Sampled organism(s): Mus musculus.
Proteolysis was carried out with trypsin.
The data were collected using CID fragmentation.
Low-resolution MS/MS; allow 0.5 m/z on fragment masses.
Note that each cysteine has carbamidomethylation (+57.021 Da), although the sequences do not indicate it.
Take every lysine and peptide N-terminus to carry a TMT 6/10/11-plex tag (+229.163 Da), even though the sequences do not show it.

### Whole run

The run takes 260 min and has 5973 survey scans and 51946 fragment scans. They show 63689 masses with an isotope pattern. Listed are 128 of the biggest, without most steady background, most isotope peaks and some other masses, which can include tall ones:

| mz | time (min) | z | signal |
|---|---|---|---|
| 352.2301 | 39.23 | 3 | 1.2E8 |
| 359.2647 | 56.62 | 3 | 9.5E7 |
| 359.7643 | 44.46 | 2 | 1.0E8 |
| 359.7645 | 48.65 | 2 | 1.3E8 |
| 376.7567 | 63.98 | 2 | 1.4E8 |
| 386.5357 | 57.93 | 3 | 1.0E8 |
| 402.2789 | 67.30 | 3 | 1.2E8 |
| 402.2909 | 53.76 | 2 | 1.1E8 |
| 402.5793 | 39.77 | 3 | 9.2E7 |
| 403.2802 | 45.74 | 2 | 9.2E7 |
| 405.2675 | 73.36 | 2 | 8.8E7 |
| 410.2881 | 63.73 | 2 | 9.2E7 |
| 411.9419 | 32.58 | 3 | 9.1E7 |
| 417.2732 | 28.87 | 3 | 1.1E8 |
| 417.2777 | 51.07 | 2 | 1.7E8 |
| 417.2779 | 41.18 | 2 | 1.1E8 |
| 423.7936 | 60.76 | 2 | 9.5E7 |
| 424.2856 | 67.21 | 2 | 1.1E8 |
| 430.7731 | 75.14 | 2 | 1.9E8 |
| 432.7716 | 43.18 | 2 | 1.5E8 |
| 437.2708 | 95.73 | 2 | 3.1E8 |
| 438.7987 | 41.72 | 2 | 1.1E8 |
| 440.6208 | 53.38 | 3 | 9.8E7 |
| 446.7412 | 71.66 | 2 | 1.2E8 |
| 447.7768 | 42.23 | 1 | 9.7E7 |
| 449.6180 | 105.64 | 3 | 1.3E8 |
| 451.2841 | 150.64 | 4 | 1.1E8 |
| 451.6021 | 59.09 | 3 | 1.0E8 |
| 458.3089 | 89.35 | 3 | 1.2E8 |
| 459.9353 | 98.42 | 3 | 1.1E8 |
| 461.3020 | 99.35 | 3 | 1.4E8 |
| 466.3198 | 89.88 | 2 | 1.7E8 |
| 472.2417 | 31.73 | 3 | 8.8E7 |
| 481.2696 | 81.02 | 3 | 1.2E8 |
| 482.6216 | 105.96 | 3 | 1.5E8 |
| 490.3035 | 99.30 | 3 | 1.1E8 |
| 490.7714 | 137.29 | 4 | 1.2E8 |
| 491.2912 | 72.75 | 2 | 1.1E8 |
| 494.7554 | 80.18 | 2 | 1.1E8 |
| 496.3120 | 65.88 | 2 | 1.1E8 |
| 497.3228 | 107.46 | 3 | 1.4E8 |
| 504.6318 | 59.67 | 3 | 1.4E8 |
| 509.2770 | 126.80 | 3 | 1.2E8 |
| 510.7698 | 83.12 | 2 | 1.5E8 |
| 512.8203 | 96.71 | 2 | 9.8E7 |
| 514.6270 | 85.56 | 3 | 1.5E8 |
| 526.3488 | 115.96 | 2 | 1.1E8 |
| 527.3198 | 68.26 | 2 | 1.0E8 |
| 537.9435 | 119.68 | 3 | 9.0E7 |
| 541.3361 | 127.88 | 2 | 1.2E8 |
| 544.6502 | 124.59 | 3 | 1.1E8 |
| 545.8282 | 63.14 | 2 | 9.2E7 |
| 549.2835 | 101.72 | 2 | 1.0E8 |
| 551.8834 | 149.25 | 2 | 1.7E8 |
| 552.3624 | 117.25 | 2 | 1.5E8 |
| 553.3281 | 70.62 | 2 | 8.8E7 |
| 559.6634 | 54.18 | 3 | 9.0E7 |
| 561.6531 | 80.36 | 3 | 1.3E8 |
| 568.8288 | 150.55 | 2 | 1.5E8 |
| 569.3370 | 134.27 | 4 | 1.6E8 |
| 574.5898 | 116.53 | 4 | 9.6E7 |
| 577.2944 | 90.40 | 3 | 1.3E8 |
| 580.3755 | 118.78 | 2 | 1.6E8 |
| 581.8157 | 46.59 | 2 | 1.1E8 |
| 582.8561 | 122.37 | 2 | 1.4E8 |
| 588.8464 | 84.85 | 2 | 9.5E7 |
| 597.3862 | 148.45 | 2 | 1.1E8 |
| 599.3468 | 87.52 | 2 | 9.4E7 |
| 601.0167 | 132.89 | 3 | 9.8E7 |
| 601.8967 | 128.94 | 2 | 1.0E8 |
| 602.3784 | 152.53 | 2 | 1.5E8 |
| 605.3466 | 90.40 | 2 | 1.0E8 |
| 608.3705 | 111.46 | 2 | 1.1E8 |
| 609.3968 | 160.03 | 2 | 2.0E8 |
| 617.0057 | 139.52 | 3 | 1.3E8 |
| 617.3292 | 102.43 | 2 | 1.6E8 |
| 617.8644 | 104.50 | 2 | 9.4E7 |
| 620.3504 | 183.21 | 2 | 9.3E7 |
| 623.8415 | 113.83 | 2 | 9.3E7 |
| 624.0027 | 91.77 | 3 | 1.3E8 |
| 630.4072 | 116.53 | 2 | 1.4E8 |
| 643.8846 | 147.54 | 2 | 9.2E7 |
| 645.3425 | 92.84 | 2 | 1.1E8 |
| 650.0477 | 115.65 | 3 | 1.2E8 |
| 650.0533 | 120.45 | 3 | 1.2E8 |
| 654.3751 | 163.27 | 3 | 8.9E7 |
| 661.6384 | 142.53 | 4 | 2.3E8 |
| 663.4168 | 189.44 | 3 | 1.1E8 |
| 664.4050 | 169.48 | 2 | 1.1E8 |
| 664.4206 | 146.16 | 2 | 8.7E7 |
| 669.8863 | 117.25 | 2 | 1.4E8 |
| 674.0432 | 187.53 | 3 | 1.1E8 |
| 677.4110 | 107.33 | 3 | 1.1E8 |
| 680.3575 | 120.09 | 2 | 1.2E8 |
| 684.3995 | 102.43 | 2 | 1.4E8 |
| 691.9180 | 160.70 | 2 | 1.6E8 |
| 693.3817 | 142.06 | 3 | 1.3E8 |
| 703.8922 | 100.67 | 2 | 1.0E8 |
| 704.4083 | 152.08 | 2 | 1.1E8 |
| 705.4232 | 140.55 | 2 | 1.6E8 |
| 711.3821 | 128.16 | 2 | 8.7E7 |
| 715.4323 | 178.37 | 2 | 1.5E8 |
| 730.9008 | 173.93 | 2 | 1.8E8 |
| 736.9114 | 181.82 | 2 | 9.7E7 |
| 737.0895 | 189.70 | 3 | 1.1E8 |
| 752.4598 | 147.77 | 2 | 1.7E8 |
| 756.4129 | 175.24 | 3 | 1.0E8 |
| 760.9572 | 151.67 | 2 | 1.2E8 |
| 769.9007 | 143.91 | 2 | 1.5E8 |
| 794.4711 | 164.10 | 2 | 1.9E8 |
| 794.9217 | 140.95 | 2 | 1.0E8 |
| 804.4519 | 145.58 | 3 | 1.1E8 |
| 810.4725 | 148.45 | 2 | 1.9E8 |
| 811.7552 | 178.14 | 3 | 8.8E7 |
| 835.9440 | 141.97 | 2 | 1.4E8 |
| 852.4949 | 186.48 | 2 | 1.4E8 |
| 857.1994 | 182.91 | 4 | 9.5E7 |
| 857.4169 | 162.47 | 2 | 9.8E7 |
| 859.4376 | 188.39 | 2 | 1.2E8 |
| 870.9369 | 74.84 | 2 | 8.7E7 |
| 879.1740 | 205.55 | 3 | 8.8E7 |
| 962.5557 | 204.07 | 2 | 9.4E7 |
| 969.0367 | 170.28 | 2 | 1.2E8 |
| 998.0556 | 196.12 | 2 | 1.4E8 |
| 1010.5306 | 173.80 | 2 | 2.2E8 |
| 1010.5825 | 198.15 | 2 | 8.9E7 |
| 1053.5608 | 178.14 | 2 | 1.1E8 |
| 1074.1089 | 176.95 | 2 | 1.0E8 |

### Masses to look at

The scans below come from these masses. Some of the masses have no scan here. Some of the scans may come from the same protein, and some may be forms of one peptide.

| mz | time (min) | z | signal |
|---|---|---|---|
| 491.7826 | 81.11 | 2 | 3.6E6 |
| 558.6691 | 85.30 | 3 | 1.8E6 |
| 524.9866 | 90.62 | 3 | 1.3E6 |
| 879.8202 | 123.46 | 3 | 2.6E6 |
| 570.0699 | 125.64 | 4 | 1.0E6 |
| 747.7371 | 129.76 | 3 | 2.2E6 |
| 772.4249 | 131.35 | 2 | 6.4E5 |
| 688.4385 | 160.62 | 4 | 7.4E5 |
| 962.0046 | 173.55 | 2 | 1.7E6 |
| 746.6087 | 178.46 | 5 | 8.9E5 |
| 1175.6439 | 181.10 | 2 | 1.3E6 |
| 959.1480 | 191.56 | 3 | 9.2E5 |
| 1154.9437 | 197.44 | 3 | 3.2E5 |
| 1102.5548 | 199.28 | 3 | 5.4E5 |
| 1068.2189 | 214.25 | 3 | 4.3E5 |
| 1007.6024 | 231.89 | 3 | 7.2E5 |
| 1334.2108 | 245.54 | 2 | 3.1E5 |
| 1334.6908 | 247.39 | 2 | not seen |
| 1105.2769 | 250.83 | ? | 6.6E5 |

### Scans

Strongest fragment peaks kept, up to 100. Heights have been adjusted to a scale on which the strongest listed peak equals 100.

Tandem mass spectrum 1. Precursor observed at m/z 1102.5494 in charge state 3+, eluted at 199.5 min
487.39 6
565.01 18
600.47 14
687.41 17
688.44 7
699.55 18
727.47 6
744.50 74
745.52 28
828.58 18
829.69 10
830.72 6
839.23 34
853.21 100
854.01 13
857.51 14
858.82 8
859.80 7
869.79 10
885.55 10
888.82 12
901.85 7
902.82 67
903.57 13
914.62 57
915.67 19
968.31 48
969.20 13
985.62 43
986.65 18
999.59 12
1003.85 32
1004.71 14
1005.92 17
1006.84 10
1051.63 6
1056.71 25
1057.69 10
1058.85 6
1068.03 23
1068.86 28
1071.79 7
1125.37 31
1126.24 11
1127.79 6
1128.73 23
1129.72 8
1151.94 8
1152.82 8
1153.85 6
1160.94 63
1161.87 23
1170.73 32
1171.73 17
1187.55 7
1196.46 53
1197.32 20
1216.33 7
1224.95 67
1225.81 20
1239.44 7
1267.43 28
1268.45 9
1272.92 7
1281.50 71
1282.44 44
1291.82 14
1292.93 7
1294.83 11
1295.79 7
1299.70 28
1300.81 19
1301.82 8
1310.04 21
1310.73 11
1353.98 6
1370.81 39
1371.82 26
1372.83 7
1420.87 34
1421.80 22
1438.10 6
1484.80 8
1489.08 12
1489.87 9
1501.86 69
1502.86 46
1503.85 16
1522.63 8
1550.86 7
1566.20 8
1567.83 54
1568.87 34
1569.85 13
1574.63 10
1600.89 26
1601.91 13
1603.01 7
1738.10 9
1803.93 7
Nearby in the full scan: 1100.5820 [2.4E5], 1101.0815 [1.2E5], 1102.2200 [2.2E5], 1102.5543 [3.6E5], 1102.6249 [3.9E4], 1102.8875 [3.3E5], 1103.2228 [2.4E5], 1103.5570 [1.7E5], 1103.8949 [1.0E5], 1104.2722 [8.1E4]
Peak assignments:
| m/z | ion |
|---|---|
| 487.39 | b3 |
| 600.47 | b4 |
| 687.41 | y7 |
| 688.44 | y7 isotope |
| 699.55 | b5 |
| 727.47 | y8-NH3 |
| 744.50 | y8 |
| 745.52 | y8 isotope |
| 828.58 | b6 |
| 829.69 | b6 isotope |
| 853.21 | b13^2+ |
| 857.51 | y9 |
| 885.55 | b7 |
| 902.82 | b14^2+ or y26^3+ |
| 914.62 | y10 |
| 915.67 | y10 isotope |
| 968.31 | b15^2+ |
| 985.62 | y11 |
| 986.65 | y11 isotope |
| 1003.85 | b16^2+ |
| 1056.71 | y12 |
| 1057.69 | y12 isotope |
| 1068.03 | b17^2+ |
| 1125.37 | b18^2+ |
| 1128.73 | b9 |
| 1129.72 | b9 isotope |
| 1160.94 | b19^2+ |
| 1171.73 | y13 |
| 1196.46 | b20^2+ |
| 1216.33 | b21-H2O^2+ |
| 1224.95 | b21^2+ |
| 1272.92 | b22-H2O^2+ |
| 1281.50 | b22^2+ |
| 1291.82 | b10 |
| 1292.93 | b10 isotope |
| 1353.98 | y26^2+ |
| 1420.87 | b11 |
| 1421.80 | b11 isotope |
| 1484.80 | y16-H2O |
| 1550.86 | b12-NH3 |
| 1567.83 | b12 |
| 1568.87 | b12 isotope |
| 1803.93 | b14 |
Proposed peptide: VTGLVEGNEYEFHVMAEN[Deamidated]AAGIGPASGISR (0.55); anything else (0.45)
From: Titin (Ttn, A2ASS6), if the peptide is right

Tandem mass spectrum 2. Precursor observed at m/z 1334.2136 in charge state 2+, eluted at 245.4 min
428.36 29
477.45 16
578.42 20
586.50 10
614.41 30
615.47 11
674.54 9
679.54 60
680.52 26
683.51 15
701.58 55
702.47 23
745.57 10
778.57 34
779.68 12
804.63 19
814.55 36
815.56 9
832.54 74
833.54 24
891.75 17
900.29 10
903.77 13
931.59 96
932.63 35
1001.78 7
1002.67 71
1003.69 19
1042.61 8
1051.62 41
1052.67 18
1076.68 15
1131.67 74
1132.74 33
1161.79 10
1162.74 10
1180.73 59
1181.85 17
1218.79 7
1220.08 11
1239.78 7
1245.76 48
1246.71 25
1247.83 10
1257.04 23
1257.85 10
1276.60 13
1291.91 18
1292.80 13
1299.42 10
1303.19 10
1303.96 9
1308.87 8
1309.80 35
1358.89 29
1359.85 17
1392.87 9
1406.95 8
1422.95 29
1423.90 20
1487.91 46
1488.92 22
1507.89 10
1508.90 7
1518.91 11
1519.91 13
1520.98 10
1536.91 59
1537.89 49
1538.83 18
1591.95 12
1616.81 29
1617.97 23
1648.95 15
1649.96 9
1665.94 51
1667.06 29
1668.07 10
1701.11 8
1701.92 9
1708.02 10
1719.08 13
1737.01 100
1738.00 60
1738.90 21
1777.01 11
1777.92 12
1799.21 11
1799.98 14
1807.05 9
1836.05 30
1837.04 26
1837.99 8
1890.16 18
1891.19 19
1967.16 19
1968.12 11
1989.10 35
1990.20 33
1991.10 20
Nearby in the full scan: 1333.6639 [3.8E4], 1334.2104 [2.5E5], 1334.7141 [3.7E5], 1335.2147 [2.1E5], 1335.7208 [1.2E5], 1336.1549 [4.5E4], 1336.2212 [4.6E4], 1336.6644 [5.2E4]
Peak assignments:
| m/z | ion |
|---|---|
| 428.36 | b2 |
| 477.45 | y2 |
| 578.42 | y3 |
| 586.50 | a3 |
| 614.41 | b3 |
| 615.47 | b3 isotope |
| 679.54 | y4 |
| 680.52 | y4 isotope |
| 683.51 | b4-H2O |
| 701.58 | b4 |
| 702.47 | b4 isotope |
| 778.57 | y5 |
| 779.68 | y5 isotope |
| 804.63 | a5 |
| 814.55 | b5-H2O |
| 815.56 | b5-H2O isotope |
| 832.54 | b5 |
| 891.75 | y6 |
| 931.59 | b6 |
| 932.63 | b6 isotope |
| 1002.67 | b7 |
| 1003.69 | b7 isotope |
| 1051.62 | y7 |
| 1052.67 | y7 isotope |
| 1131.67 | b8 |
| 1132.74 | b8 isotope |
| 1180.73 | y8 |
| 1181.85 | y8 isotope |
| 1245.76 | b9 |
| 1246.71 | b9 isotope |
| 1309.80 | y9 |
| 1358.89 | b10 |
| 1359.85 | b10 isotope |
| 1422.95 | y10 |
| 1423.90 | y10 isotope |
| 1487.91 | b11 |
| 1488.92 | b11 isotope |
| 1518.91 | y11-H2O |
| 1519.91 | y11-NH3 |
| 1520.98 | y11-NH3 isotope |
| 1536.91 | y11 |
| 1537.89 | y11 isotope |
| 1616.81 | b12 |
| 1617.97 | b12 isotope |
| 1648.95 | y12-NH3 |
| 1649.96 | y12-NH3 isotope |
| 1665.94 | y12 |
| 1667.06 | y12 isotope |
| 1737.01 | y13 |
| 1738.00 | y13 isotope |
| 1777.01 | b13 |
| 1777.92 | b13 isotope |
| 1836.05 | y14 |
| 1837.04 | y14 isotope |
| 1890.16 | b14 |
| 1891.19 | b14 isotope |
| 1967.16 | y15 |
| 1968.12 | y15 isotope |
| 1989.10 | b15 |
| 1990.20 | b15 isotope |
Proposed peptide: VVWSMVAENLEECIVTTTK (0.99)
From: Titin (Ttn, A2ASS6)

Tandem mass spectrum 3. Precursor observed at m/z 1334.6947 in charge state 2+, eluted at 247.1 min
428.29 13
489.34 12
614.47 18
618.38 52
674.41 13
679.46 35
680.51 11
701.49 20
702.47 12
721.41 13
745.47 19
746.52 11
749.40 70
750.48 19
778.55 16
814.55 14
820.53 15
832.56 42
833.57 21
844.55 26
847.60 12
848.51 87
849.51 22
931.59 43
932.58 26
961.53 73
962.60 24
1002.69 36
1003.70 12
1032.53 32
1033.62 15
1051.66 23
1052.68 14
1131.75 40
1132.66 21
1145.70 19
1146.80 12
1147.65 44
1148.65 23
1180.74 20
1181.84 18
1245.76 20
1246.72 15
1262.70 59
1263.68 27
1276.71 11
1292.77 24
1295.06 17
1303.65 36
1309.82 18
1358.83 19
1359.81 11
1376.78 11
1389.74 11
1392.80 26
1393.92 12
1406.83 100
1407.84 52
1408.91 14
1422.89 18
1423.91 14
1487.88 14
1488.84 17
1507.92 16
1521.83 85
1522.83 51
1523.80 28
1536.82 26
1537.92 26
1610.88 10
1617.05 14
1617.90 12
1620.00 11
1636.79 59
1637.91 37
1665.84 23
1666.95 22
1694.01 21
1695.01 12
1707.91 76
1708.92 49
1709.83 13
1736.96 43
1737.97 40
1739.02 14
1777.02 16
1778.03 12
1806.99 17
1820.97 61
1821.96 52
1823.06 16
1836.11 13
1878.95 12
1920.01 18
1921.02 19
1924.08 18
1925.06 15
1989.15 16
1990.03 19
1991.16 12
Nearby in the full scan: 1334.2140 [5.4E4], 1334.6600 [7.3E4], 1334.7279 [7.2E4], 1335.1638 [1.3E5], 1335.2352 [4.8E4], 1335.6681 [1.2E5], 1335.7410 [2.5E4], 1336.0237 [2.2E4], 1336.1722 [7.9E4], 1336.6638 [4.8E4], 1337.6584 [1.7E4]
Compared with scan 2, the neutral mass is about 0.96 Da heavier. Shared peaks include scan 2's b7, b8, y4, y5, y7, y8, y9 and y10.
Peak assignments:
| m/z | ion |
|---|---|
| 428.29 | b2 |
| 614.47 | b3 |
| 679.46 | y4 |
| 680.51 | y4 isotope |
| 701.49 | b4 |
| 702.47 | b4 isotope |
| 778.55 | y5 |
| 814.55 | b5-H2O |
| 832.56 | b5 |
| 833.57 | b5 isotope |
| 931.59 | b6 |
| 932.58 | b6 isotope |
| 1002.69 | b7 |
| 1003.70 | b7 isotope |
| 1051.66 | y7 |
| 1052.68 | y7 isotope |
| 1131.75 | b8 |
| 1132.66 | b8 isotope |
| 1180.74 | y8 |
| 1181.84 | y8 isotope |
| 1292.77 | y9-NH3 |
| 1309.82 | y9 |
| 1422.89 | y10 |
| 1423.91 | y10 isotope |
| 1488.84 | b11 |
| 1537.92 | y11 |
| 1666.95 | y12 |
| 1737.97 | y13 |
| 1739.02 | y13 isotope |
Proposed peptide: VVWSMVAEN[Deamidated]LEECIVTTTK (0.65); VVWSMVAENLEECIVTTTK as its M+1 isotope (0.25)
From: Titin (Ttn, A2ASS6)

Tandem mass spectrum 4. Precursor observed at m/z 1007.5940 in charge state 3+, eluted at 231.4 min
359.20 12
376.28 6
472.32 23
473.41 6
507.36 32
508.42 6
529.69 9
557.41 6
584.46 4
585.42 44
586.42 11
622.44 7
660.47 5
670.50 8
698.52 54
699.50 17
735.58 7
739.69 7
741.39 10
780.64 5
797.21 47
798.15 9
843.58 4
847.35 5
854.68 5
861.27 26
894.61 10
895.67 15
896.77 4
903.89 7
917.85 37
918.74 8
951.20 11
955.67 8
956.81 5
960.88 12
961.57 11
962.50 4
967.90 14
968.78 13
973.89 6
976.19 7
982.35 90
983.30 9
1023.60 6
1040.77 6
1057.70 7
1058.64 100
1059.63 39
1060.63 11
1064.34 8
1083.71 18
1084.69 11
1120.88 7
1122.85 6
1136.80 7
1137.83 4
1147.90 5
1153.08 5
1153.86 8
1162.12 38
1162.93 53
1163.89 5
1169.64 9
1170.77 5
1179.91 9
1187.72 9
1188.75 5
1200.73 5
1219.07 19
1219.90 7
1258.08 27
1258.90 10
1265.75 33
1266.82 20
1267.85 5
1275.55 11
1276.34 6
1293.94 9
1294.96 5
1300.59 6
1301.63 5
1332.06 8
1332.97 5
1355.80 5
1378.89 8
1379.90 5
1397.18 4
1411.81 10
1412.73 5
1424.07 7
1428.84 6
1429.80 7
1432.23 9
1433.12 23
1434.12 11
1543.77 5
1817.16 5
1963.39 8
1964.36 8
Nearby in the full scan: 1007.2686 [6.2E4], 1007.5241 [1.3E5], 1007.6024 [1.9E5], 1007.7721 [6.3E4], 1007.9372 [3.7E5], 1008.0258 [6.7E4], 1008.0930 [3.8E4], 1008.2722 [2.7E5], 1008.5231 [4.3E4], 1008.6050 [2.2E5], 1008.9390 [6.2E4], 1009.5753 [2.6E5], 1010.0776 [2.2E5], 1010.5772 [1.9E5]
Peak assignments:
| m/z | ion |
|---|---|
| 359.20 | b1 |
| 376.28 | y1 |
| 472.32 | b2 |
| 473.41 | b2 isotope |
| 507.36 | y2 |
| 508.42 | y2 isotope |
| 557.41 | a3 |
| 585.42 | b3 |
| 586.42 | b3 isotope |
| 622.44 | y3 |
| 670.50 | a4 |
| 698.52 | b4 |
| 699.50 | b4 isotope |
| 735.58 | y4 |
| 739.69 | b9^2+ |
| 797.21 | b10^2+ |
| 861.27 | b11^2+ |
| 894.61 | b6 |
| 917.85 | b12^2+ |
| 951.20 | y12^2+ |
| 961.57 | y6 |
| 962.50 | y6 isotope |
| 982.35 | b13^2+ |
| 1058.64 | y7 |
| 1059.63 | y7 isotope |
| 1064.34 | y14^2+ |
| 1120.88 | b8 |
| 1162.12 | y16^2+ |
| 1169.64 | y8-H2O |
| 1170.77 | y8-H2O isotope |
| 1187.72 | y8 |
| 1188.75 | y8 isotope |
| 1219.07 | y17^2+ |
| 1258.08 | b18^2+ |
| 1275.55 | y18^2+ |
| 1332.06 | y19^2+ |
| 1411.81 | y10-NH3 |
| 1412.73 | y10-NH3 isotope |
| 1428.84 | y10 |
| 1429.80 | y10 isotope |
| 1543.77 | y11 |
| 1817.16 | b12-NH3 |
| 1963.39 | b13 |
| 1964.36 | b13 isotope |
Proposed peptide: ELLLPVLIKDQLEPPEIDMK (0.90)
From: Titin (Ttn, A2ASS6)

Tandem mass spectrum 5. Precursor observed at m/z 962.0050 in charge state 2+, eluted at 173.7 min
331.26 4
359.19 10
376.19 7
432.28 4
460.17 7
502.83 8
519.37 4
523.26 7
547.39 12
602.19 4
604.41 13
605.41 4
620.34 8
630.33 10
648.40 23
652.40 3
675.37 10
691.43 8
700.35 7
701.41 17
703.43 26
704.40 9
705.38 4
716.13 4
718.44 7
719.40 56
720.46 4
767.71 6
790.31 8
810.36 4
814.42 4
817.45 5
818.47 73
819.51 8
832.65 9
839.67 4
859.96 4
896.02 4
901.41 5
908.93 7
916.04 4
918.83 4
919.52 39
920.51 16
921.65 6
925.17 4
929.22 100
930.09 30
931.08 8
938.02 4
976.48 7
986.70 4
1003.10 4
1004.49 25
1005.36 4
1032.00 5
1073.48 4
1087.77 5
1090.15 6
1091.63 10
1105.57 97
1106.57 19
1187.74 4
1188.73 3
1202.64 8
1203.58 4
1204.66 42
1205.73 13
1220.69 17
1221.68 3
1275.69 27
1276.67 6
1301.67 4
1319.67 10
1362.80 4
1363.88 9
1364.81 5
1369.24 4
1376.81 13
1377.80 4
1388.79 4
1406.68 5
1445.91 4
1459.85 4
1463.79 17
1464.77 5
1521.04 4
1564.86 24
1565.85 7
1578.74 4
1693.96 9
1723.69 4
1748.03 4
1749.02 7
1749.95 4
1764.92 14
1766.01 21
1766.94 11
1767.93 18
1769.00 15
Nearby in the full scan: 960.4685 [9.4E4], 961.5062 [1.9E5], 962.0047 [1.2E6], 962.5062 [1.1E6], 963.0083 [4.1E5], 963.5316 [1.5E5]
Peak assignments:
| m/z | ion |
|---|---|
| 331.26 | a1 |
| 359.19 | b1 |
| 432.28 | a2 |
| 519.37 | a3 |
| 547.39 | b3 |
| 604.41 | y6 |
| 605.41 | y6 isotope |
| 620.34 | a4 |
| 630.33 | b4-H2O |
| 648.40 | b4 |
| 691.43 | a5 |
| 701.41 | b5-H2O |
| 703.43 | y7 |
| 704.40 | y7 isotope |
| 719.40 | b5 |
| 720.46 | b5 isotope |
| 814.42 | y8-H2O |
| 818.47 | b6 |
| 819.51 | b6 isotope |
| 832.65 | y8 |
| 919.52 | y9 |
| 920.51 | y9 isotope |
| 976.48 | a7 |
| 986.70 | b7-H2O |
| 1004.49 | b7 |
| 1005.36 | b7 isotope |
| 1073.48 | b8-H2O |
| 1091.63 | b8 |
| 1105.57 | y10 |
| 1106.57 | y10 isotope |
| 1187.74 | y11-NH3 |
| 1188.73 | y11-NH3 isotope |
| 1202.64 | b9-H2O |
| 1203.58 | b9-H2O isotope |
| 1204.66 | y11 |
| 1205.73 | y11 isotope |
| 1220.69 | b9 |
| 1221.68 | b9 isotope |
| 1275.69 | y12 |
| 1276.67 | y12 isotope |
| 1301.67 | b10-H2O |
| 1319.67 | b10 |
| 1376.81 | y13 |
| 1377.80 | y13 isotope |
| 1388.79 | b11-H2O |
| 1406.68 | b11 |
| 1459.85 | b12-H2O |
| 1463.79 | y14 |
| 1464.77 | y14 isotope |
| 1564.86 | y15 |
| 1565.85 | y15 isotope |
| 1578.74 | b13 |
| 1749.02 | b15 |
| 1749.95 | b15 isotope |
Proposed peptide: ETSTAVWSEVSATVAR (0.99)
From: Titin (Ttn, A2ASS6)

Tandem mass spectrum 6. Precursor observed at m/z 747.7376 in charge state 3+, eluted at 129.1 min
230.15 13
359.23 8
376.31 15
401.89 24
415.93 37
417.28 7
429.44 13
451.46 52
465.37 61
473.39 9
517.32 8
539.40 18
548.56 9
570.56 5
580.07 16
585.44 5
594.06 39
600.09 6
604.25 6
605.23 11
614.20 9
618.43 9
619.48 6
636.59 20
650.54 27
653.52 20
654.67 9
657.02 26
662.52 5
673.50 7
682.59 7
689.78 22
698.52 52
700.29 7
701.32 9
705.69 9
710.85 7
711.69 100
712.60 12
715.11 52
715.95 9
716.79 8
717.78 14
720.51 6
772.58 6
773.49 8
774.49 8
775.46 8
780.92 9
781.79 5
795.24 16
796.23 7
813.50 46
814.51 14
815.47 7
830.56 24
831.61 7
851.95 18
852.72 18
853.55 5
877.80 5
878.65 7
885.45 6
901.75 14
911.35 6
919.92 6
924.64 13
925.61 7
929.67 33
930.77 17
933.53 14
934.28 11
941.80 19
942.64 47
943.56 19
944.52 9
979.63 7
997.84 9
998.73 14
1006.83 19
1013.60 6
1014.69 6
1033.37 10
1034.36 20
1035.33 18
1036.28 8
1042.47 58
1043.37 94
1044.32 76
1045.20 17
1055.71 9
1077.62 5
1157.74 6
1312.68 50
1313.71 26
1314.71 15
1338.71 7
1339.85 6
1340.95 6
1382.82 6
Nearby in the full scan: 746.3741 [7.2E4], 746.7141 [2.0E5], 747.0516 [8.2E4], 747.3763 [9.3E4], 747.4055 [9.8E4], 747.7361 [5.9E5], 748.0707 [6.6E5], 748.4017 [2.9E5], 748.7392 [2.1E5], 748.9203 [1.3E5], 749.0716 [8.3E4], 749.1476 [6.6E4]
Peak assignments:
| m/z | ion |
|---|---|
| 376.31 | y1 |
| 415.93 | b3^2+ |
| 465.37 | b4^2+ |
| 473.39 | b2 |
| 539.40 | y2 |
| 594.06 | b6^2+ |
| 650.54 | b7^2+ |
| 653.52 | y3 |
| 654.67 | y3 isotope |
| 657.02 | y8^2+ |
| 715.11 | b8^2+ |
| 795.24 | b9^2+ |
| 813.50 | y4 |
| 814.51 | y4 isotope |
| 830.56 | b3 |
| 831.61 | b3 isotope |
| 851.95 | b10^2+ |
| 929.67 | b4 |
| 930.77 | b4 isotope |
| 998.73 | a5 |
| 1055.71 | y6 |
| 1312.68 | y8 |
| 1313.71 | y8 isotope |
Proposed peptide: ENKVPCLECNYK (0.99)
From: Titin (Ttn, A2ASS6)

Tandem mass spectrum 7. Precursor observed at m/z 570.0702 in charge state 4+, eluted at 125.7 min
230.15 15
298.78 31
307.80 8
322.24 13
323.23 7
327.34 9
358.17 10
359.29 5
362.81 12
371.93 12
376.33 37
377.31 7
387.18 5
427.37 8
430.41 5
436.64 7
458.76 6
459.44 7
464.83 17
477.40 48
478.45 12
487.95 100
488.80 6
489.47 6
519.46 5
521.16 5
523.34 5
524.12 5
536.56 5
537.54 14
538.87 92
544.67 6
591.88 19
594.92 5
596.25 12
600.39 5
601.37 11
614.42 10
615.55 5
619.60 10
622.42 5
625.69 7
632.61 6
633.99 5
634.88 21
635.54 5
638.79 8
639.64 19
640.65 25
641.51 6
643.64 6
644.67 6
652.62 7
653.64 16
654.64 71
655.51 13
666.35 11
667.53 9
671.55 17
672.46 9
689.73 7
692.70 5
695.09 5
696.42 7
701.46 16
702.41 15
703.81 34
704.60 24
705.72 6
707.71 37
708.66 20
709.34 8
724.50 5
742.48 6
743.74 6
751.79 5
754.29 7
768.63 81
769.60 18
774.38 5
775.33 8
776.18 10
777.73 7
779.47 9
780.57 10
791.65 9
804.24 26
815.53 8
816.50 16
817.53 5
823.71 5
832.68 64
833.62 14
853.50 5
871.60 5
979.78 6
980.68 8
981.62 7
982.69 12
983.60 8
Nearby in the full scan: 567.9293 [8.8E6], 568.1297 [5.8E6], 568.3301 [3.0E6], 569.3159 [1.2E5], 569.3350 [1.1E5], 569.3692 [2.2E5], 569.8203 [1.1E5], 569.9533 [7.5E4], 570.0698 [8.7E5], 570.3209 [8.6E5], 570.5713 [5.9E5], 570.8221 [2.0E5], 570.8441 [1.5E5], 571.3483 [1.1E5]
Peak assignments:
| m/z | ion |
|---|---|
| 307.80 | y3^2+ |
| 358.17 | b1 or b2^2+ |
| 371.93 | y5^2+ |
| 376.33 | y1 |
| 377.31 | y1 isotope |
| 477.40 | y2 |
| 478.45 | y2 isotope |
| 487.95 | b5^2+ |
| 614.42 | y3 |
| 615.55 | y3 isotope |
| 654.64 | b7^2+ |
| 671.55 | y4 |
| 672.46 | y4 isotope |
| 703.81 | b8^2+ |
| 724.50 | y5-H2O |
| 742.48 | y5 |
| 768.63 | b9^2+ |
| 804.24 | b10^2+ |
| 832.68 | b11^2+ |
| 853.50 | y6-H2O |
| 871.60 | y6 |
Proposed peptide: QKGSDFWVEAGHTK (0.99)
From: Titin (Ttn, A2ASS6)

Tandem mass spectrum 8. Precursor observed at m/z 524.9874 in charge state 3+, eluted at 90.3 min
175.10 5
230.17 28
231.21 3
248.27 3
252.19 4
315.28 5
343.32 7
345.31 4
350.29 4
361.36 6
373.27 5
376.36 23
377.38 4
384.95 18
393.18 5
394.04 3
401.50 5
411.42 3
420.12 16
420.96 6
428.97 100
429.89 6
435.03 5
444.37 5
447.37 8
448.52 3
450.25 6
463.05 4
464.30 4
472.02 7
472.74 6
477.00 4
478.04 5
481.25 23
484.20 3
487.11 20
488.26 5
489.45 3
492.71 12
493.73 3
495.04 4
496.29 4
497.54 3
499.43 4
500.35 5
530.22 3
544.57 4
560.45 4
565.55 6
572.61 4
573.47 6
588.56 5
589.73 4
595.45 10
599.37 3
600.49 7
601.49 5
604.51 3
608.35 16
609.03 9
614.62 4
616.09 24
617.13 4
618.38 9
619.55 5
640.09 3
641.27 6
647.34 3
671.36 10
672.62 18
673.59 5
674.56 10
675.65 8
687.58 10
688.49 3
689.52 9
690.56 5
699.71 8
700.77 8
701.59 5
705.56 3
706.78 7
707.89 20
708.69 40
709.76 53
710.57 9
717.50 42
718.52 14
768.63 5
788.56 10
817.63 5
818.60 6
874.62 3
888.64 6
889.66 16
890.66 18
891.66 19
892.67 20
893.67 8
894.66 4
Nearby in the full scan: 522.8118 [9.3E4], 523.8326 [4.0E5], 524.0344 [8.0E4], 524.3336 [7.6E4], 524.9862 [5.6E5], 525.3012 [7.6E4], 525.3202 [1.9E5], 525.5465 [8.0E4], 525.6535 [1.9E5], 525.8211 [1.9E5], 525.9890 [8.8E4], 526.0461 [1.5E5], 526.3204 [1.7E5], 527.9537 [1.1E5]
Peak assignments:
| m/z | ion |
|---|---|
| 343.32 | b1 |
| 376.36 | y1 |
| 377.38 | y1 isotope |
| 428.97 | y6^2+ |
| 444.37 | b2 |
| 588.56 | b4 |
| 616.09 | y10^2+ |
| 717.50 | b5 |
| 718.52 | b5 isotope |
| 788.56 | b6 |
Proposed peptide: LTSGEAPGVRK (0.95)
From: Titin (Ttn, A2ASS6)

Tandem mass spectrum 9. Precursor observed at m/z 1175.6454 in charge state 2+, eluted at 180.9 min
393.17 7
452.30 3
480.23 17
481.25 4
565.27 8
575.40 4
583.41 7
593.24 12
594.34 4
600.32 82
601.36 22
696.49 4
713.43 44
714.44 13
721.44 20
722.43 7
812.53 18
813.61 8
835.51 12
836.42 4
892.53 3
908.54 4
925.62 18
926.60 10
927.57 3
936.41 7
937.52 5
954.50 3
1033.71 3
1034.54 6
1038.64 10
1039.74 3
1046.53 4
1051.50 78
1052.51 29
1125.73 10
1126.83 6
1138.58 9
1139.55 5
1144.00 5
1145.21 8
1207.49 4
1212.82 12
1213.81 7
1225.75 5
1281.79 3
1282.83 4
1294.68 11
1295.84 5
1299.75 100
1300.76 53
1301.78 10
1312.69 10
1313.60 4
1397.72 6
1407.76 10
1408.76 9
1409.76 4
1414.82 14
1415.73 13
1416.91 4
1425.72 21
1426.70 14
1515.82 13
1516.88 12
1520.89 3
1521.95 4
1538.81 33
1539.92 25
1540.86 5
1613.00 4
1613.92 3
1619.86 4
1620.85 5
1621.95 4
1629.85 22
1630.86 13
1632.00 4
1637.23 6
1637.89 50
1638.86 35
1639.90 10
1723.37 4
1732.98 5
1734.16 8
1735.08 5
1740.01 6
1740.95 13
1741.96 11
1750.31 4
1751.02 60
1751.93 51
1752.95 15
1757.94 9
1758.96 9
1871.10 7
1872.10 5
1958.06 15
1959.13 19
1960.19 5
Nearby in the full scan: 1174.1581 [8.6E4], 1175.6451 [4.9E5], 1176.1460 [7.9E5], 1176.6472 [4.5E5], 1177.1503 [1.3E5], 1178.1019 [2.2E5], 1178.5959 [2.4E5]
Peak assignments:
| m/z | ion |
|---|---|
| 393.17 | b1 |
| 452.30 | a2 |
| 480.23 | b2 |
| 481.25 | b2 isotope |
| 565.27 | a3 |
| 575.40 | b3-H2O |
| 583.41 | y5-NH3 |
| 593.24 | b3 |
| 594.34 | b3 isotope |
| 600.32 | y5 |
| 601.36 | y5 isotope |
| 696.49 | y6-NH3 |
| 713.43 | y6 |
| 714.44 | y6 isotope |
| 721.44 | b4 |
| 722.43 | b4 isotope |
| 812.53 | y7 |
| 813.61 | y7 isotope |
| 835.51 | b5 |
| 836.42 | b5 isotope |
| 925.62 | y8 |
| 926.60 | y8 isotope |
| 1034.54 | b7-NH3 |
| 1038.64 | y9 |
| 1039.74 | y9 isotope |
| 1051.50 | b7 |
| 1052.51 | b7 isotope |
| 1125.73 | y10 |
| 1126.83 | y10 isotope |
| 1138.58 | b8 |
| 1139.55 | b8 isotope |
| 1212.82 | y11 |
| 1213.81 | y11 isotope |
| 1225.75 | b9 |
| 1281.79 | y12-H2O |
| 1282.83 | y12-NH3 |
| 1294.68 | b10-H2O |
| 1295.84 | b10-H2O isotope |
| 1299.75 | y12 |
| 1300.76 | y12 isotope |
| 1312.69 | b10 |
| 1313.60 | b10 isotope |
| 1407.76 | b11-H2O |
| 1408.76 | b11-H2O isotope |
| 1414.82 | y13 |
| 1415.73 | y13 isotope |
| 1425.72 | b11 |
| 1426.70 | b11 isotope |
| 1515.82 | y14 |
| 1516.88 | y14 isotope |
| 1520.89 | b12-H2O |
| 1538.81 | b12 |
| 1539.92 | b12 isotope |
| 1619.86 | b13-H2O |
| 1620.85 | b13-NH3 |
| 1621.95 | b13-NH3 isotope |
| 1629.85 | y15 |
| 1630.86 | y15 isotope |
| 1637.89 | b13 |
| 1638.86 | b13 isotope |
| 1732.98 | b14-H2O |
| 1740.01 | y16-H2O |
| 1740.95 | y16-NH3 |
| 1741.96 | y16-NH3 isotope |
| 1751.02 | b14 |
| 1751.93 | b14 isotope |
| 1757.94 | y16 |
| 1758.96 | y16 isotope |
| 1871.10 | y17 |
| 1872.10 | y17 isotope |
| 1958.06 | y18 |
| 1959.13 | y18 isotope |
Proposed peptide: YSIQNTDSSSLLVIPQVTR (0.99)
From: Titin (Ttn, A2ASS6)

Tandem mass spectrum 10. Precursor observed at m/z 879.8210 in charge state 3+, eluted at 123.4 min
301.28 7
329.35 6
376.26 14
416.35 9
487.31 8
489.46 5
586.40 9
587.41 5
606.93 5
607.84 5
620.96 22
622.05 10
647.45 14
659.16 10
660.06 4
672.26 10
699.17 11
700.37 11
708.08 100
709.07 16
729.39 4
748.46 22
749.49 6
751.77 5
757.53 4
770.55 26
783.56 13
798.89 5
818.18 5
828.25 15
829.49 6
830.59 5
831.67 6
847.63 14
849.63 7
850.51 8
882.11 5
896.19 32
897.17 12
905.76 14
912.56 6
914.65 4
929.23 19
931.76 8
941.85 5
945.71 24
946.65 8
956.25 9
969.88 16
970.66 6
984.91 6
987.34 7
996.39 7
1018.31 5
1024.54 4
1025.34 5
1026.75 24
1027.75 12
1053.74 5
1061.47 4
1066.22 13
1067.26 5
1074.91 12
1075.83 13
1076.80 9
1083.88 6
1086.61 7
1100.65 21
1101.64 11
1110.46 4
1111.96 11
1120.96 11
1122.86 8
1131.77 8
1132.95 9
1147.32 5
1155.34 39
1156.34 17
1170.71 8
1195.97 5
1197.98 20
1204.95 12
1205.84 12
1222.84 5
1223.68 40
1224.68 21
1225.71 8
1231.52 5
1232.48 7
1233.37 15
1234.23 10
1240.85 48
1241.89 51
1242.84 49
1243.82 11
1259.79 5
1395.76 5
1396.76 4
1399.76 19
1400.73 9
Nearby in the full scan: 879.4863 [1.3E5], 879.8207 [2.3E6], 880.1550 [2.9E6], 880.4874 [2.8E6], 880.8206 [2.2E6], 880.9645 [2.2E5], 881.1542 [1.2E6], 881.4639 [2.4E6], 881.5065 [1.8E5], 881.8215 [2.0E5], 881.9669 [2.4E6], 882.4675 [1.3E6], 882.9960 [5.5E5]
Peak assignments:
| m/z | ion |
|---|---|
| 301.28 | a1 |
| 329.35 | b1 |
| 376.26 | y1 |
| 416.35 | b2 |
| 487.31 | b3 |
| 489.46 | y2 |
| 586.40 | b4 |
| 647.45 | y4 |
| 708.08 | b11^2+ |
| 748.46 | y5 |
| 749.49 | y5 isotope |
| 757.53 | b6 |
| 770.55 | y19^3+ |
| 831.67 | b13^2+ |
| 847.63 | y6 |
| 896.19 | b14^2+ |
| 905.76 | y13^2+ |
| 945.71 | b15^2+ |
| 969.88 | y15^2+ |
| 1024.54 | b17^2+ |
| 1026.75 | y16^2+ |
| 1066.22 | b18-H2O^2+ |
| 1111.96 | y18^2+ |
| 1131.77 | b19^2+ |
| 1155.34 | y19^2+ |
| 1223.68 | y9 |
| 1224.68 | y9 isotope |
| 1395.76 | y11 |
| 1396.76 | y11 isotope |
Proposed peptide: VSAVNGAGKGDSCEVTGTIK (0.99)
From: Titin (Ttn, A2ASS6)

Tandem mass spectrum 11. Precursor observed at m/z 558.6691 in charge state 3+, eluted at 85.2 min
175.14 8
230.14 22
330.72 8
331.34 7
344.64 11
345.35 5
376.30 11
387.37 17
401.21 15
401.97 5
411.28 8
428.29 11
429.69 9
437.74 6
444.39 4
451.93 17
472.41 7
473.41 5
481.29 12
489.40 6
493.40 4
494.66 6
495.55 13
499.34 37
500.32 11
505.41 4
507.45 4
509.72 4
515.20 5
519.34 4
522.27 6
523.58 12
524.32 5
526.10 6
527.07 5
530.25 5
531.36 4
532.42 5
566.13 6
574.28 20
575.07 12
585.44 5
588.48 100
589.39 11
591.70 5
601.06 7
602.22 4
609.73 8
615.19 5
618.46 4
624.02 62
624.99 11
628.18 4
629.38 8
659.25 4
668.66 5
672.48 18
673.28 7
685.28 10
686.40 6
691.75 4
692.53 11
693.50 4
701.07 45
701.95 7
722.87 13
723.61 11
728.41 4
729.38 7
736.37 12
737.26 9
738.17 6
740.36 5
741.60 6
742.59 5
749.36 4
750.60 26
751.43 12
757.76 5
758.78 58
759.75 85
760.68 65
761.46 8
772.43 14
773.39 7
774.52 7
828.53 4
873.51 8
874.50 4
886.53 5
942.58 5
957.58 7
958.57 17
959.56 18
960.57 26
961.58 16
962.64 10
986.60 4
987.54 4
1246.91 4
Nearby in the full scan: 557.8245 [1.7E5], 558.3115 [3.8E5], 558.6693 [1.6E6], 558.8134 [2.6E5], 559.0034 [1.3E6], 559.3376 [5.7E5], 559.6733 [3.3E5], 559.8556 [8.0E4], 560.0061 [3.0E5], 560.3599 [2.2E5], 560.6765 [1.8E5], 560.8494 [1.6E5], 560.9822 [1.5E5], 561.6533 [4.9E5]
Peak assignments:
| m/z | ion |
|---|---|
| 175.14 | y1 |
| 344.64 | b2^2+ |
| 401.21 | b3^2+ |
| 411.28 | y4-NH3 |
| 428.29 | y4 |
| 451.93 | b4^2+ |
| 481.29 | y5-H2O |
| 495.55 | b5^2+ |
| 499.34 | y5 |
| 500.32 | y5 isotope |
| 588.48 | b7^2+ |
| 624.02 | b8^2+ |
| 672.48 | y11^2+ or b9^2+ |
| 685.28 | y7 |
| 686.40 | y7 isotope |
| 701.07 | b10^2+ |
| 750.60 | b11^2+ |
| 772.43 | y8 |
| 773.39 | y8 isotope |
| 873.51 | y9 |
| 874.50 | y9 isotope |
| 986.60 | y10 |
| 1246.91 | b8 |
Proposed peptide: TKLTSGEAPGVR (0.99)
From: Titin (Ttn, A2ASS6)

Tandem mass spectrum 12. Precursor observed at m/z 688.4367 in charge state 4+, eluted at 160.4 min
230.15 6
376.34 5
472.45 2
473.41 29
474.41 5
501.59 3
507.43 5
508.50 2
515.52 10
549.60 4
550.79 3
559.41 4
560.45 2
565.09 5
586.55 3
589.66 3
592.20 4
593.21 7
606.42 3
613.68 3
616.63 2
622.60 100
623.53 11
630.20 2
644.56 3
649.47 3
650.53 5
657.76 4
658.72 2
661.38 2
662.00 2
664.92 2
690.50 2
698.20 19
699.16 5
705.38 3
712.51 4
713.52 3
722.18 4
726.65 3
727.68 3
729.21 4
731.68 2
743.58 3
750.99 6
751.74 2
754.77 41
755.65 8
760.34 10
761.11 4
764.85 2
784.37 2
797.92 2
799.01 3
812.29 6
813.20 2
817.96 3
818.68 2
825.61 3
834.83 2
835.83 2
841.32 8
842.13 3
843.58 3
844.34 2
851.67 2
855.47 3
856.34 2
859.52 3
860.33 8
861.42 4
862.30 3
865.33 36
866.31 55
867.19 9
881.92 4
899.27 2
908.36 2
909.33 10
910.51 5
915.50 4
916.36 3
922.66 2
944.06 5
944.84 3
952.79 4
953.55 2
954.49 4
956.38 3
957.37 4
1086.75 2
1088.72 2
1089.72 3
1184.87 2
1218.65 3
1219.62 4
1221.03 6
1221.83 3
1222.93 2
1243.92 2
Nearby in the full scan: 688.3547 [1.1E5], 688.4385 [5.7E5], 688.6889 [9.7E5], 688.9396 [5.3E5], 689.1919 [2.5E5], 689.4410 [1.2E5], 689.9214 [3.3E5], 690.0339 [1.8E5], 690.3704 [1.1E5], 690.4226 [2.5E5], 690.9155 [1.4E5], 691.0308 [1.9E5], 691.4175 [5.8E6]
Peak assignments:
| m/z | ion |
|---|---|
| 376.34 | y1 |
| 473.41 | y2 |
| 474.41 | y2 isotope |
| 515.52 | b6^2+ |
| 559.41 | b4 |
| 586.55 | y3 |
| 622.60 | b8^2+ |
| 698.20 | y9^2+ |
| 754.77 | y10^2+ |
| 760.34 | b16^3+ |
| 1184.87 | y7 |
Proposed peptide: AGSNLKVDIPISGKPLPK (0.99)
From: Titin (Ttn, A2ASS6)

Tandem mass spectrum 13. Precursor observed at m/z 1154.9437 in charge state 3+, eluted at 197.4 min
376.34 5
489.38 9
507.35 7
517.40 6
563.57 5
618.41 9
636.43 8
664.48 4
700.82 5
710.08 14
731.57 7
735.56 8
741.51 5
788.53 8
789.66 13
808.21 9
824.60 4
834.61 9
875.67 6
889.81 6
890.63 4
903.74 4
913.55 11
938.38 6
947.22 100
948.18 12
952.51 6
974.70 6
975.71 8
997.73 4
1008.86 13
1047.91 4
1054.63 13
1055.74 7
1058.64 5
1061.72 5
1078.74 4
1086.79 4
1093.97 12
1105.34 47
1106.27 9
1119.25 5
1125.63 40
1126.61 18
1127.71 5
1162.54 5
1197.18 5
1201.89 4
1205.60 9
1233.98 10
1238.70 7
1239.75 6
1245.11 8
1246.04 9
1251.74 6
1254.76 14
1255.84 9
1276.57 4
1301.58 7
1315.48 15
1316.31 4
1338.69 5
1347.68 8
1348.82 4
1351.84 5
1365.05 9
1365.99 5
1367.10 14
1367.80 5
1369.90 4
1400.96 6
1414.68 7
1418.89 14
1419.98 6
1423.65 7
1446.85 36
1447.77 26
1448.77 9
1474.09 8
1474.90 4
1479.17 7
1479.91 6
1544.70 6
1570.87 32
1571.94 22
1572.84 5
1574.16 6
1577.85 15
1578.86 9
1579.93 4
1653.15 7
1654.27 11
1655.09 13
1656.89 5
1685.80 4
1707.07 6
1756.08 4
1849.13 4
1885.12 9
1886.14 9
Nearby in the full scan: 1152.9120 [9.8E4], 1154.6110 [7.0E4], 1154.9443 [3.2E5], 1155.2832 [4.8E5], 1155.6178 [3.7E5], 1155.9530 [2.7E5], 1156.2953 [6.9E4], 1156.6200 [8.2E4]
Peak assignments:
| m/z | ion |
|---|---|
| 489.38 | a3 or y2-H2O |
| 507.35 | y2 |
| 517.40 | b3 |
| 618.41 | b4 |
| 636.43 | y3 |
| 710.08 | b9^2+ |
| 731.57 | b5 |
| 735.56 | y4 |
| 788.53 | b6 |
| 808.21 | b11^2+ |
| 834.61 | y5 |
| 947.22 | b13^2+ |
| 975.71 | b14^2+ |
| 997.73 | y6 |
| 1047.91 | b16^2+ |
| 1054.63 | y7 |
| 1055.74 | y7 isotope |
| 1061.72 | b8 |
| 1105.34 | b17^2+ |
| 1201.89 | y18^2+ |
| 1205.60 | b19^2+ |
| 1233.98 | b20^2+ |
| 1245.11 | y19^2+ |
| 1254.76 | y9 |
| 1255.84 | y9 isotope |
| 1315.48 | b21^2+ |
| 1351.84 | y10-H2O |
| 1365.05 | b22^2+ |
| 1367.10 | y21^2+ |
| 1369.90 | y10 |
| 1400.96 | b9-H2O |
| 1418.89 | b9 |
| 1419.98 | b9 isotope |
| 1474.09 | y23^2+ |
| 1570.87 | y13 |
| 1571.94 | y13 isotope |
| 1574.16 | y25^2+ |
| 1685.80 | y14 |
| 1849.13 | y15 |
Proposed peptide: SSITLGWSKPVYDGGSDVTGYVVEMK (0.90)
From: Titin (Ttn, A2ASS6)

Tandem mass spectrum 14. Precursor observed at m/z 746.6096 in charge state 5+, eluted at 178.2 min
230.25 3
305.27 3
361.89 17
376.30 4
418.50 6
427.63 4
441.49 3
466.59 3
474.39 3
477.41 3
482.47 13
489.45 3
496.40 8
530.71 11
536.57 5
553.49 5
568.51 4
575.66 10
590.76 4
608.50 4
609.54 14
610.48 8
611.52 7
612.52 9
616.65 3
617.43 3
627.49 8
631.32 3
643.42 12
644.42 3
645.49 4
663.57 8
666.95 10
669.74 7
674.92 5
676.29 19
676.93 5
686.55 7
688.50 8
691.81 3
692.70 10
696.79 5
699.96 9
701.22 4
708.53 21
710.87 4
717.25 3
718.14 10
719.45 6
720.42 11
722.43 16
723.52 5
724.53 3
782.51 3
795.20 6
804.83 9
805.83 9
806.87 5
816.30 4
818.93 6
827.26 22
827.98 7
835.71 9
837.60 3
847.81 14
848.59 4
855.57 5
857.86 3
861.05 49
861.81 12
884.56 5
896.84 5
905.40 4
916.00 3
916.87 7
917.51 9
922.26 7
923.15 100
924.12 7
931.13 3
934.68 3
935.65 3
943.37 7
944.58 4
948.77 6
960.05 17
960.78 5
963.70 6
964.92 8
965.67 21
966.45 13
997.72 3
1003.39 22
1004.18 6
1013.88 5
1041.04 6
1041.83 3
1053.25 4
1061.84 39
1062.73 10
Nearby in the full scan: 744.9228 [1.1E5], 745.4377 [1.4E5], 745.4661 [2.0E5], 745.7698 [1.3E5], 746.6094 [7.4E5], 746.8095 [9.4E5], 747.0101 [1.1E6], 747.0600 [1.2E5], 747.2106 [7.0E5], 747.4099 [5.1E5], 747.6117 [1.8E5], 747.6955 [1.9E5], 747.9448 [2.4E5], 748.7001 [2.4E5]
Peak assignments:
| m/z | ion |
|---|---|
| 361.89 | b4^2+ |
| 482.47 | b6^2+ |
| 496.40 | b2 |
| 575.66 | b7^2+ |
| 609.54 | b3 |
| 612.52 | y8^2+ |
| 722.43 | b4 |
| 723.52 | b4 isotope |
| 804.83 | b9^2+ |
| 827.26 | y18^3+ |
| 835.71 | b5 |
| 847.81 | y13^2+ |
| 861.05 | y19^3+ |
| 917.51 | b11^2+ |
| 923.15 | y20^3+ |
| 963.70 | b6 |
| 965.67 | y21^3+ |
| 1003.39 | y22^3+ |
| 1061.84 | y17^2+ |
Proposed peptide: EHIIIQWTKPESDGGNEISNYLVDKR (0.99)
From: Titin (Ttn, A2ASS6)

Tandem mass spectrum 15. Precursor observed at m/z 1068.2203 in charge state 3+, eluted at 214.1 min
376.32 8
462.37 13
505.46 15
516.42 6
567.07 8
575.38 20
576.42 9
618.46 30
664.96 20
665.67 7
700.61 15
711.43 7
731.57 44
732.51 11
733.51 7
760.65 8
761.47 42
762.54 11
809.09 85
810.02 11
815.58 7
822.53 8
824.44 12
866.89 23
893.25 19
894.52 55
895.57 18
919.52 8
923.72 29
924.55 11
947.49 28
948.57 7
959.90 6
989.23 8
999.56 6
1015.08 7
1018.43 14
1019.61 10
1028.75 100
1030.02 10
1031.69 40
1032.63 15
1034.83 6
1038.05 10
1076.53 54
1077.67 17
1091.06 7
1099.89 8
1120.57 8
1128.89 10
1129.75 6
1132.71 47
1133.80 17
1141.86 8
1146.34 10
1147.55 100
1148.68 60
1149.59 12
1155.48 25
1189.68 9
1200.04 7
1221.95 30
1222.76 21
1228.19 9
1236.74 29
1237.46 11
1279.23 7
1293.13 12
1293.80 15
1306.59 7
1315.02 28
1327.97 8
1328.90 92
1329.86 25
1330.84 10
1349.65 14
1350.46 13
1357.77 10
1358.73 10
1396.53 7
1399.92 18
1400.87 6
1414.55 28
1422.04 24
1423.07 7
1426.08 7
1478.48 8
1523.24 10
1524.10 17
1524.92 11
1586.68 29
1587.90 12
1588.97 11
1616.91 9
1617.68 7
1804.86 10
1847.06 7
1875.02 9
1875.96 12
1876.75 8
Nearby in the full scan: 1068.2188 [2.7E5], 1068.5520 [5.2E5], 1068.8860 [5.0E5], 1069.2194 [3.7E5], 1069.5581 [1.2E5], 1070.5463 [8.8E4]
Peak assignments:
| m/z | ion |
|---|---|
| 376.32 | y1 |
| 462.37 | b2 |
| 505.46 | y2 |
| 516.42 | y6^2+ |
| 567.07 | y7^2+ |
| 575.38 | b3 |
| 576.42 | b3 isotope |
| 618.46 | y3 |
| 664.96 | y9^2+ |
| 700.61 | y10^2+ |
| 731.57 | y4 |
| 732.51 | y4 isotope |
| 761.47 | b4 |
| 762.54 | b4 isotope |
| 809.09 | y12^2+ |
| 822.53 | b12^2+ |
| 866.89 | y13^2+ |
| 894.52 | y5 |
| 895.57 | y5 isotope |
| 919.52 | a5 |
| 923.72 | y14^2+ |
| 947.49 | b5 |
| 948.57 | b5 isotope |
| 1028.75 | y16^2+ |
| 1031.69 | y6 |
| 1032.63 | y6 isotope |
| 1076.53 | b6 |
| 1077.67 | b6 isotope |
| 1128.89 | y18^2+ |
| 1132.71 | y7 |
| 1133.80 | y7 isotope |
| 1146.34 | b18-H2O^2+ |
| 1147.55 | b7 |
| 1148.68 | b7 isotope |
| 1155.48 | b18^2+ |
| 1221.95 | y19^2+ |
| 1236.74 | b19^2+ |
| 1293.13 | b20^2+ |
| 1315.02 | y20^2+ |
| 1328.90 | y9 |
| 1329.86 | y9 isotope |
| 1349.65 | b21^2+ |
| 1357.77 | b9 |
| 1358.73 | b9 isotope |
| 1399.92 | y10 |
| 1400.87 | y10 isotope |
| 1414.55 | b22^2+ |
| 1422.04 | y22^2+ |
| 1586.68 | b11 |
| 1616.91 | y12 |
| 1875.02 | b14 |
| 1875.96 | b14 isotope |
Proposed peptide: MTLWWEAPLNDGCAPVTHYIIEK (0.99)
From: Titin (Ttn, A2ASS6)

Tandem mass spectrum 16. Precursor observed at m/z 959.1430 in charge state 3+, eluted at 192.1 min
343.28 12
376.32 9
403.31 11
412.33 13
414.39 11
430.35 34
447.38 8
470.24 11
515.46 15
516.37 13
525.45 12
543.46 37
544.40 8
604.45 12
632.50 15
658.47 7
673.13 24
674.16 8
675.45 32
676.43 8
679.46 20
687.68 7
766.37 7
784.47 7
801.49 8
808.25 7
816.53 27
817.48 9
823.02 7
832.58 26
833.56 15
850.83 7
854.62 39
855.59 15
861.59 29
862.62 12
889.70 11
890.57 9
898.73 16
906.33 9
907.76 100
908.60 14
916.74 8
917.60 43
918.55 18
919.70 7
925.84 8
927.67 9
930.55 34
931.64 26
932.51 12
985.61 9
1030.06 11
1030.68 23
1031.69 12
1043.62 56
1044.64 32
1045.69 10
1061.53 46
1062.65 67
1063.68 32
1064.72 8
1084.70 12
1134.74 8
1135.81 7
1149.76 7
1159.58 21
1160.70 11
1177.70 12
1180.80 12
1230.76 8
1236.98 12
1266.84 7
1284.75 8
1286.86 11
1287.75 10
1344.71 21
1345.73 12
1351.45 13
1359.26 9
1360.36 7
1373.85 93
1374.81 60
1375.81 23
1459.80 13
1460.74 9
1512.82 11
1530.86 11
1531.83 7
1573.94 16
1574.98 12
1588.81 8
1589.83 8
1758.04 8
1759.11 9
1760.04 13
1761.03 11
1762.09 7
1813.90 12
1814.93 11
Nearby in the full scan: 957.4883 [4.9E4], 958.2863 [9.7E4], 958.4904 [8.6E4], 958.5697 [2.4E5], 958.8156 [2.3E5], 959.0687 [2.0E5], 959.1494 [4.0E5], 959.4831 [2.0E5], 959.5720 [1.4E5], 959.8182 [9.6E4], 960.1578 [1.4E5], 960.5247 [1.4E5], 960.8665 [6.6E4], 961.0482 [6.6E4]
Peak assignments:
| m/z | ion |
|---|---|
| 403.31 | y3 |
| 430.35 | y11^3+ |
| 516.37 | y4 |
| 604.45 | b3 |
| 673.13 | y12^2+ |
| 675.45 | b4 |
| 676.43 | b4 isotope |
| 679.46 | y5 |
| 766.37 | b11^2+ |
| 816.53 | y6 |
| 817.48 | y6 isotope |
| 861.59 | b5 |
| 862.62 | b5 isotope |
| 907.76 | y16^2+ |
| 917.60 | y7 |
| 918.55 | y7 isotope |
| 930.55 | b6-H2O |
| 1030.68 | y8 |
| 1031.69 | y8 isotope |
| 1043.62 | b7-H2O |
| 1044.64 | b7-H2O isotope |
| 1061.53 | b7 |
| 1159.58 | y9 |
| 1160.70 | y9 isotope |
| 1180.80 | b19^2+ |
| 1230.76 | y10 |
| 1286.86 | b21^2+ |
| 1287.75 | y11 or b9 |
| 1344.71 | y12 |
| 1345.73 | y12 isotope |
| 1351.45 | b22^2+ |
| 1459.80 | y13 |
| 1460.74 | y13 isotope |
| 1531.83 | b11 |
Proposed peptide: CTLAWSLPQ[Deamidated]EDGGAEITHYIVER (0.70); CTLAWSLPQEDGGAEITHYIVER as its M+1 isotope (0.15); anything else (0.15)
From: Titin (Ttn, A2ASS6)

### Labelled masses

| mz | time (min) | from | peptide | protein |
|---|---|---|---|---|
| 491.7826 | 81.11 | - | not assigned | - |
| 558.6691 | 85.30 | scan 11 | TKLTSGEAPGVR | Ttn |
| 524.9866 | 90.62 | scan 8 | LTSGEAPGVRK | Ttn |
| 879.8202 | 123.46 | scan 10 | VSAVNGAGKGDSCEVTGTIK | Ttn |
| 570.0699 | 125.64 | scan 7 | QKGSDFWVEAGHTK | Ttn |
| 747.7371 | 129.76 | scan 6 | ENKVPCLECNYK | Ttn |
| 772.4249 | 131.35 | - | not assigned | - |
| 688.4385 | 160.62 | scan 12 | AGSNLKVDIPISGKPLPK | Ttn |
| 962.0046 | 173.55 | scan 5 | ETSTAVWSEVSATVAR | Ttn |
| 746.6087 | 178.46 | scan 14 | EHIIIQWTKPESDGGNEISNYLVDKR | Ttn |
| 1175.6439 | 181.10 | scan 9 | YSIQNTDSSSLLVIPQVTR | Ttn |
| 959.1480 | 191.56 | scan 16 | CTLAWSLPQ[Deamidated]EDGGAEITHYIVER (uncertain) | Ttn |
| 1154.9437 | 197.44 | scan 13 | SSITLGWSKPVYDGGSDVTGYVVEMK | Ttn |
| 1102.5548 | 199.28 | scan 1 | VTGLVEGNEYEFHVMAEN[Deamidated]AAGIGPASGISR (uncertain) | Ttn, if the peptide is right |
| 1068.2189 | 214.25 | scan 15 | MTLWWEAPLNDGCAPVTHYIIEK | Ttn |
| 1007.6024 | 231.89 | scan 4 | ELLLPVLIKDQLEPPEIDMK | Ttn |
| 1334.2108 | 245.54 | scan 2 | VVWSMVAENLEECIVTTTK | Ttn |
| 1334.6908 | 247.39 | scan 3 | VVWSMVAEN[Deamidated]LEECIVTTTK (uncertain) | Ttn |
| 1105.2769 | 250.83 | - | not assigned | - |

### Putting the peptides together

- Scans 2, 3, 4, 5, 6, 7, 8, 9, 10, 11, 12, 13, 14, 15 and 16: 14 peptides of Titin (Ttn, A2ASS6). These scans cover residues 28249-28268, 28279-28296, 28400-28415, 28800-28818, 28970-28995, 29107-29125, 29858-29880, 30117-30136, 30375-30388, 30679-30690, 30946-30968, 31043-31068 and 32314-32326 of its 35213 residues. Scan 1 may belong here too.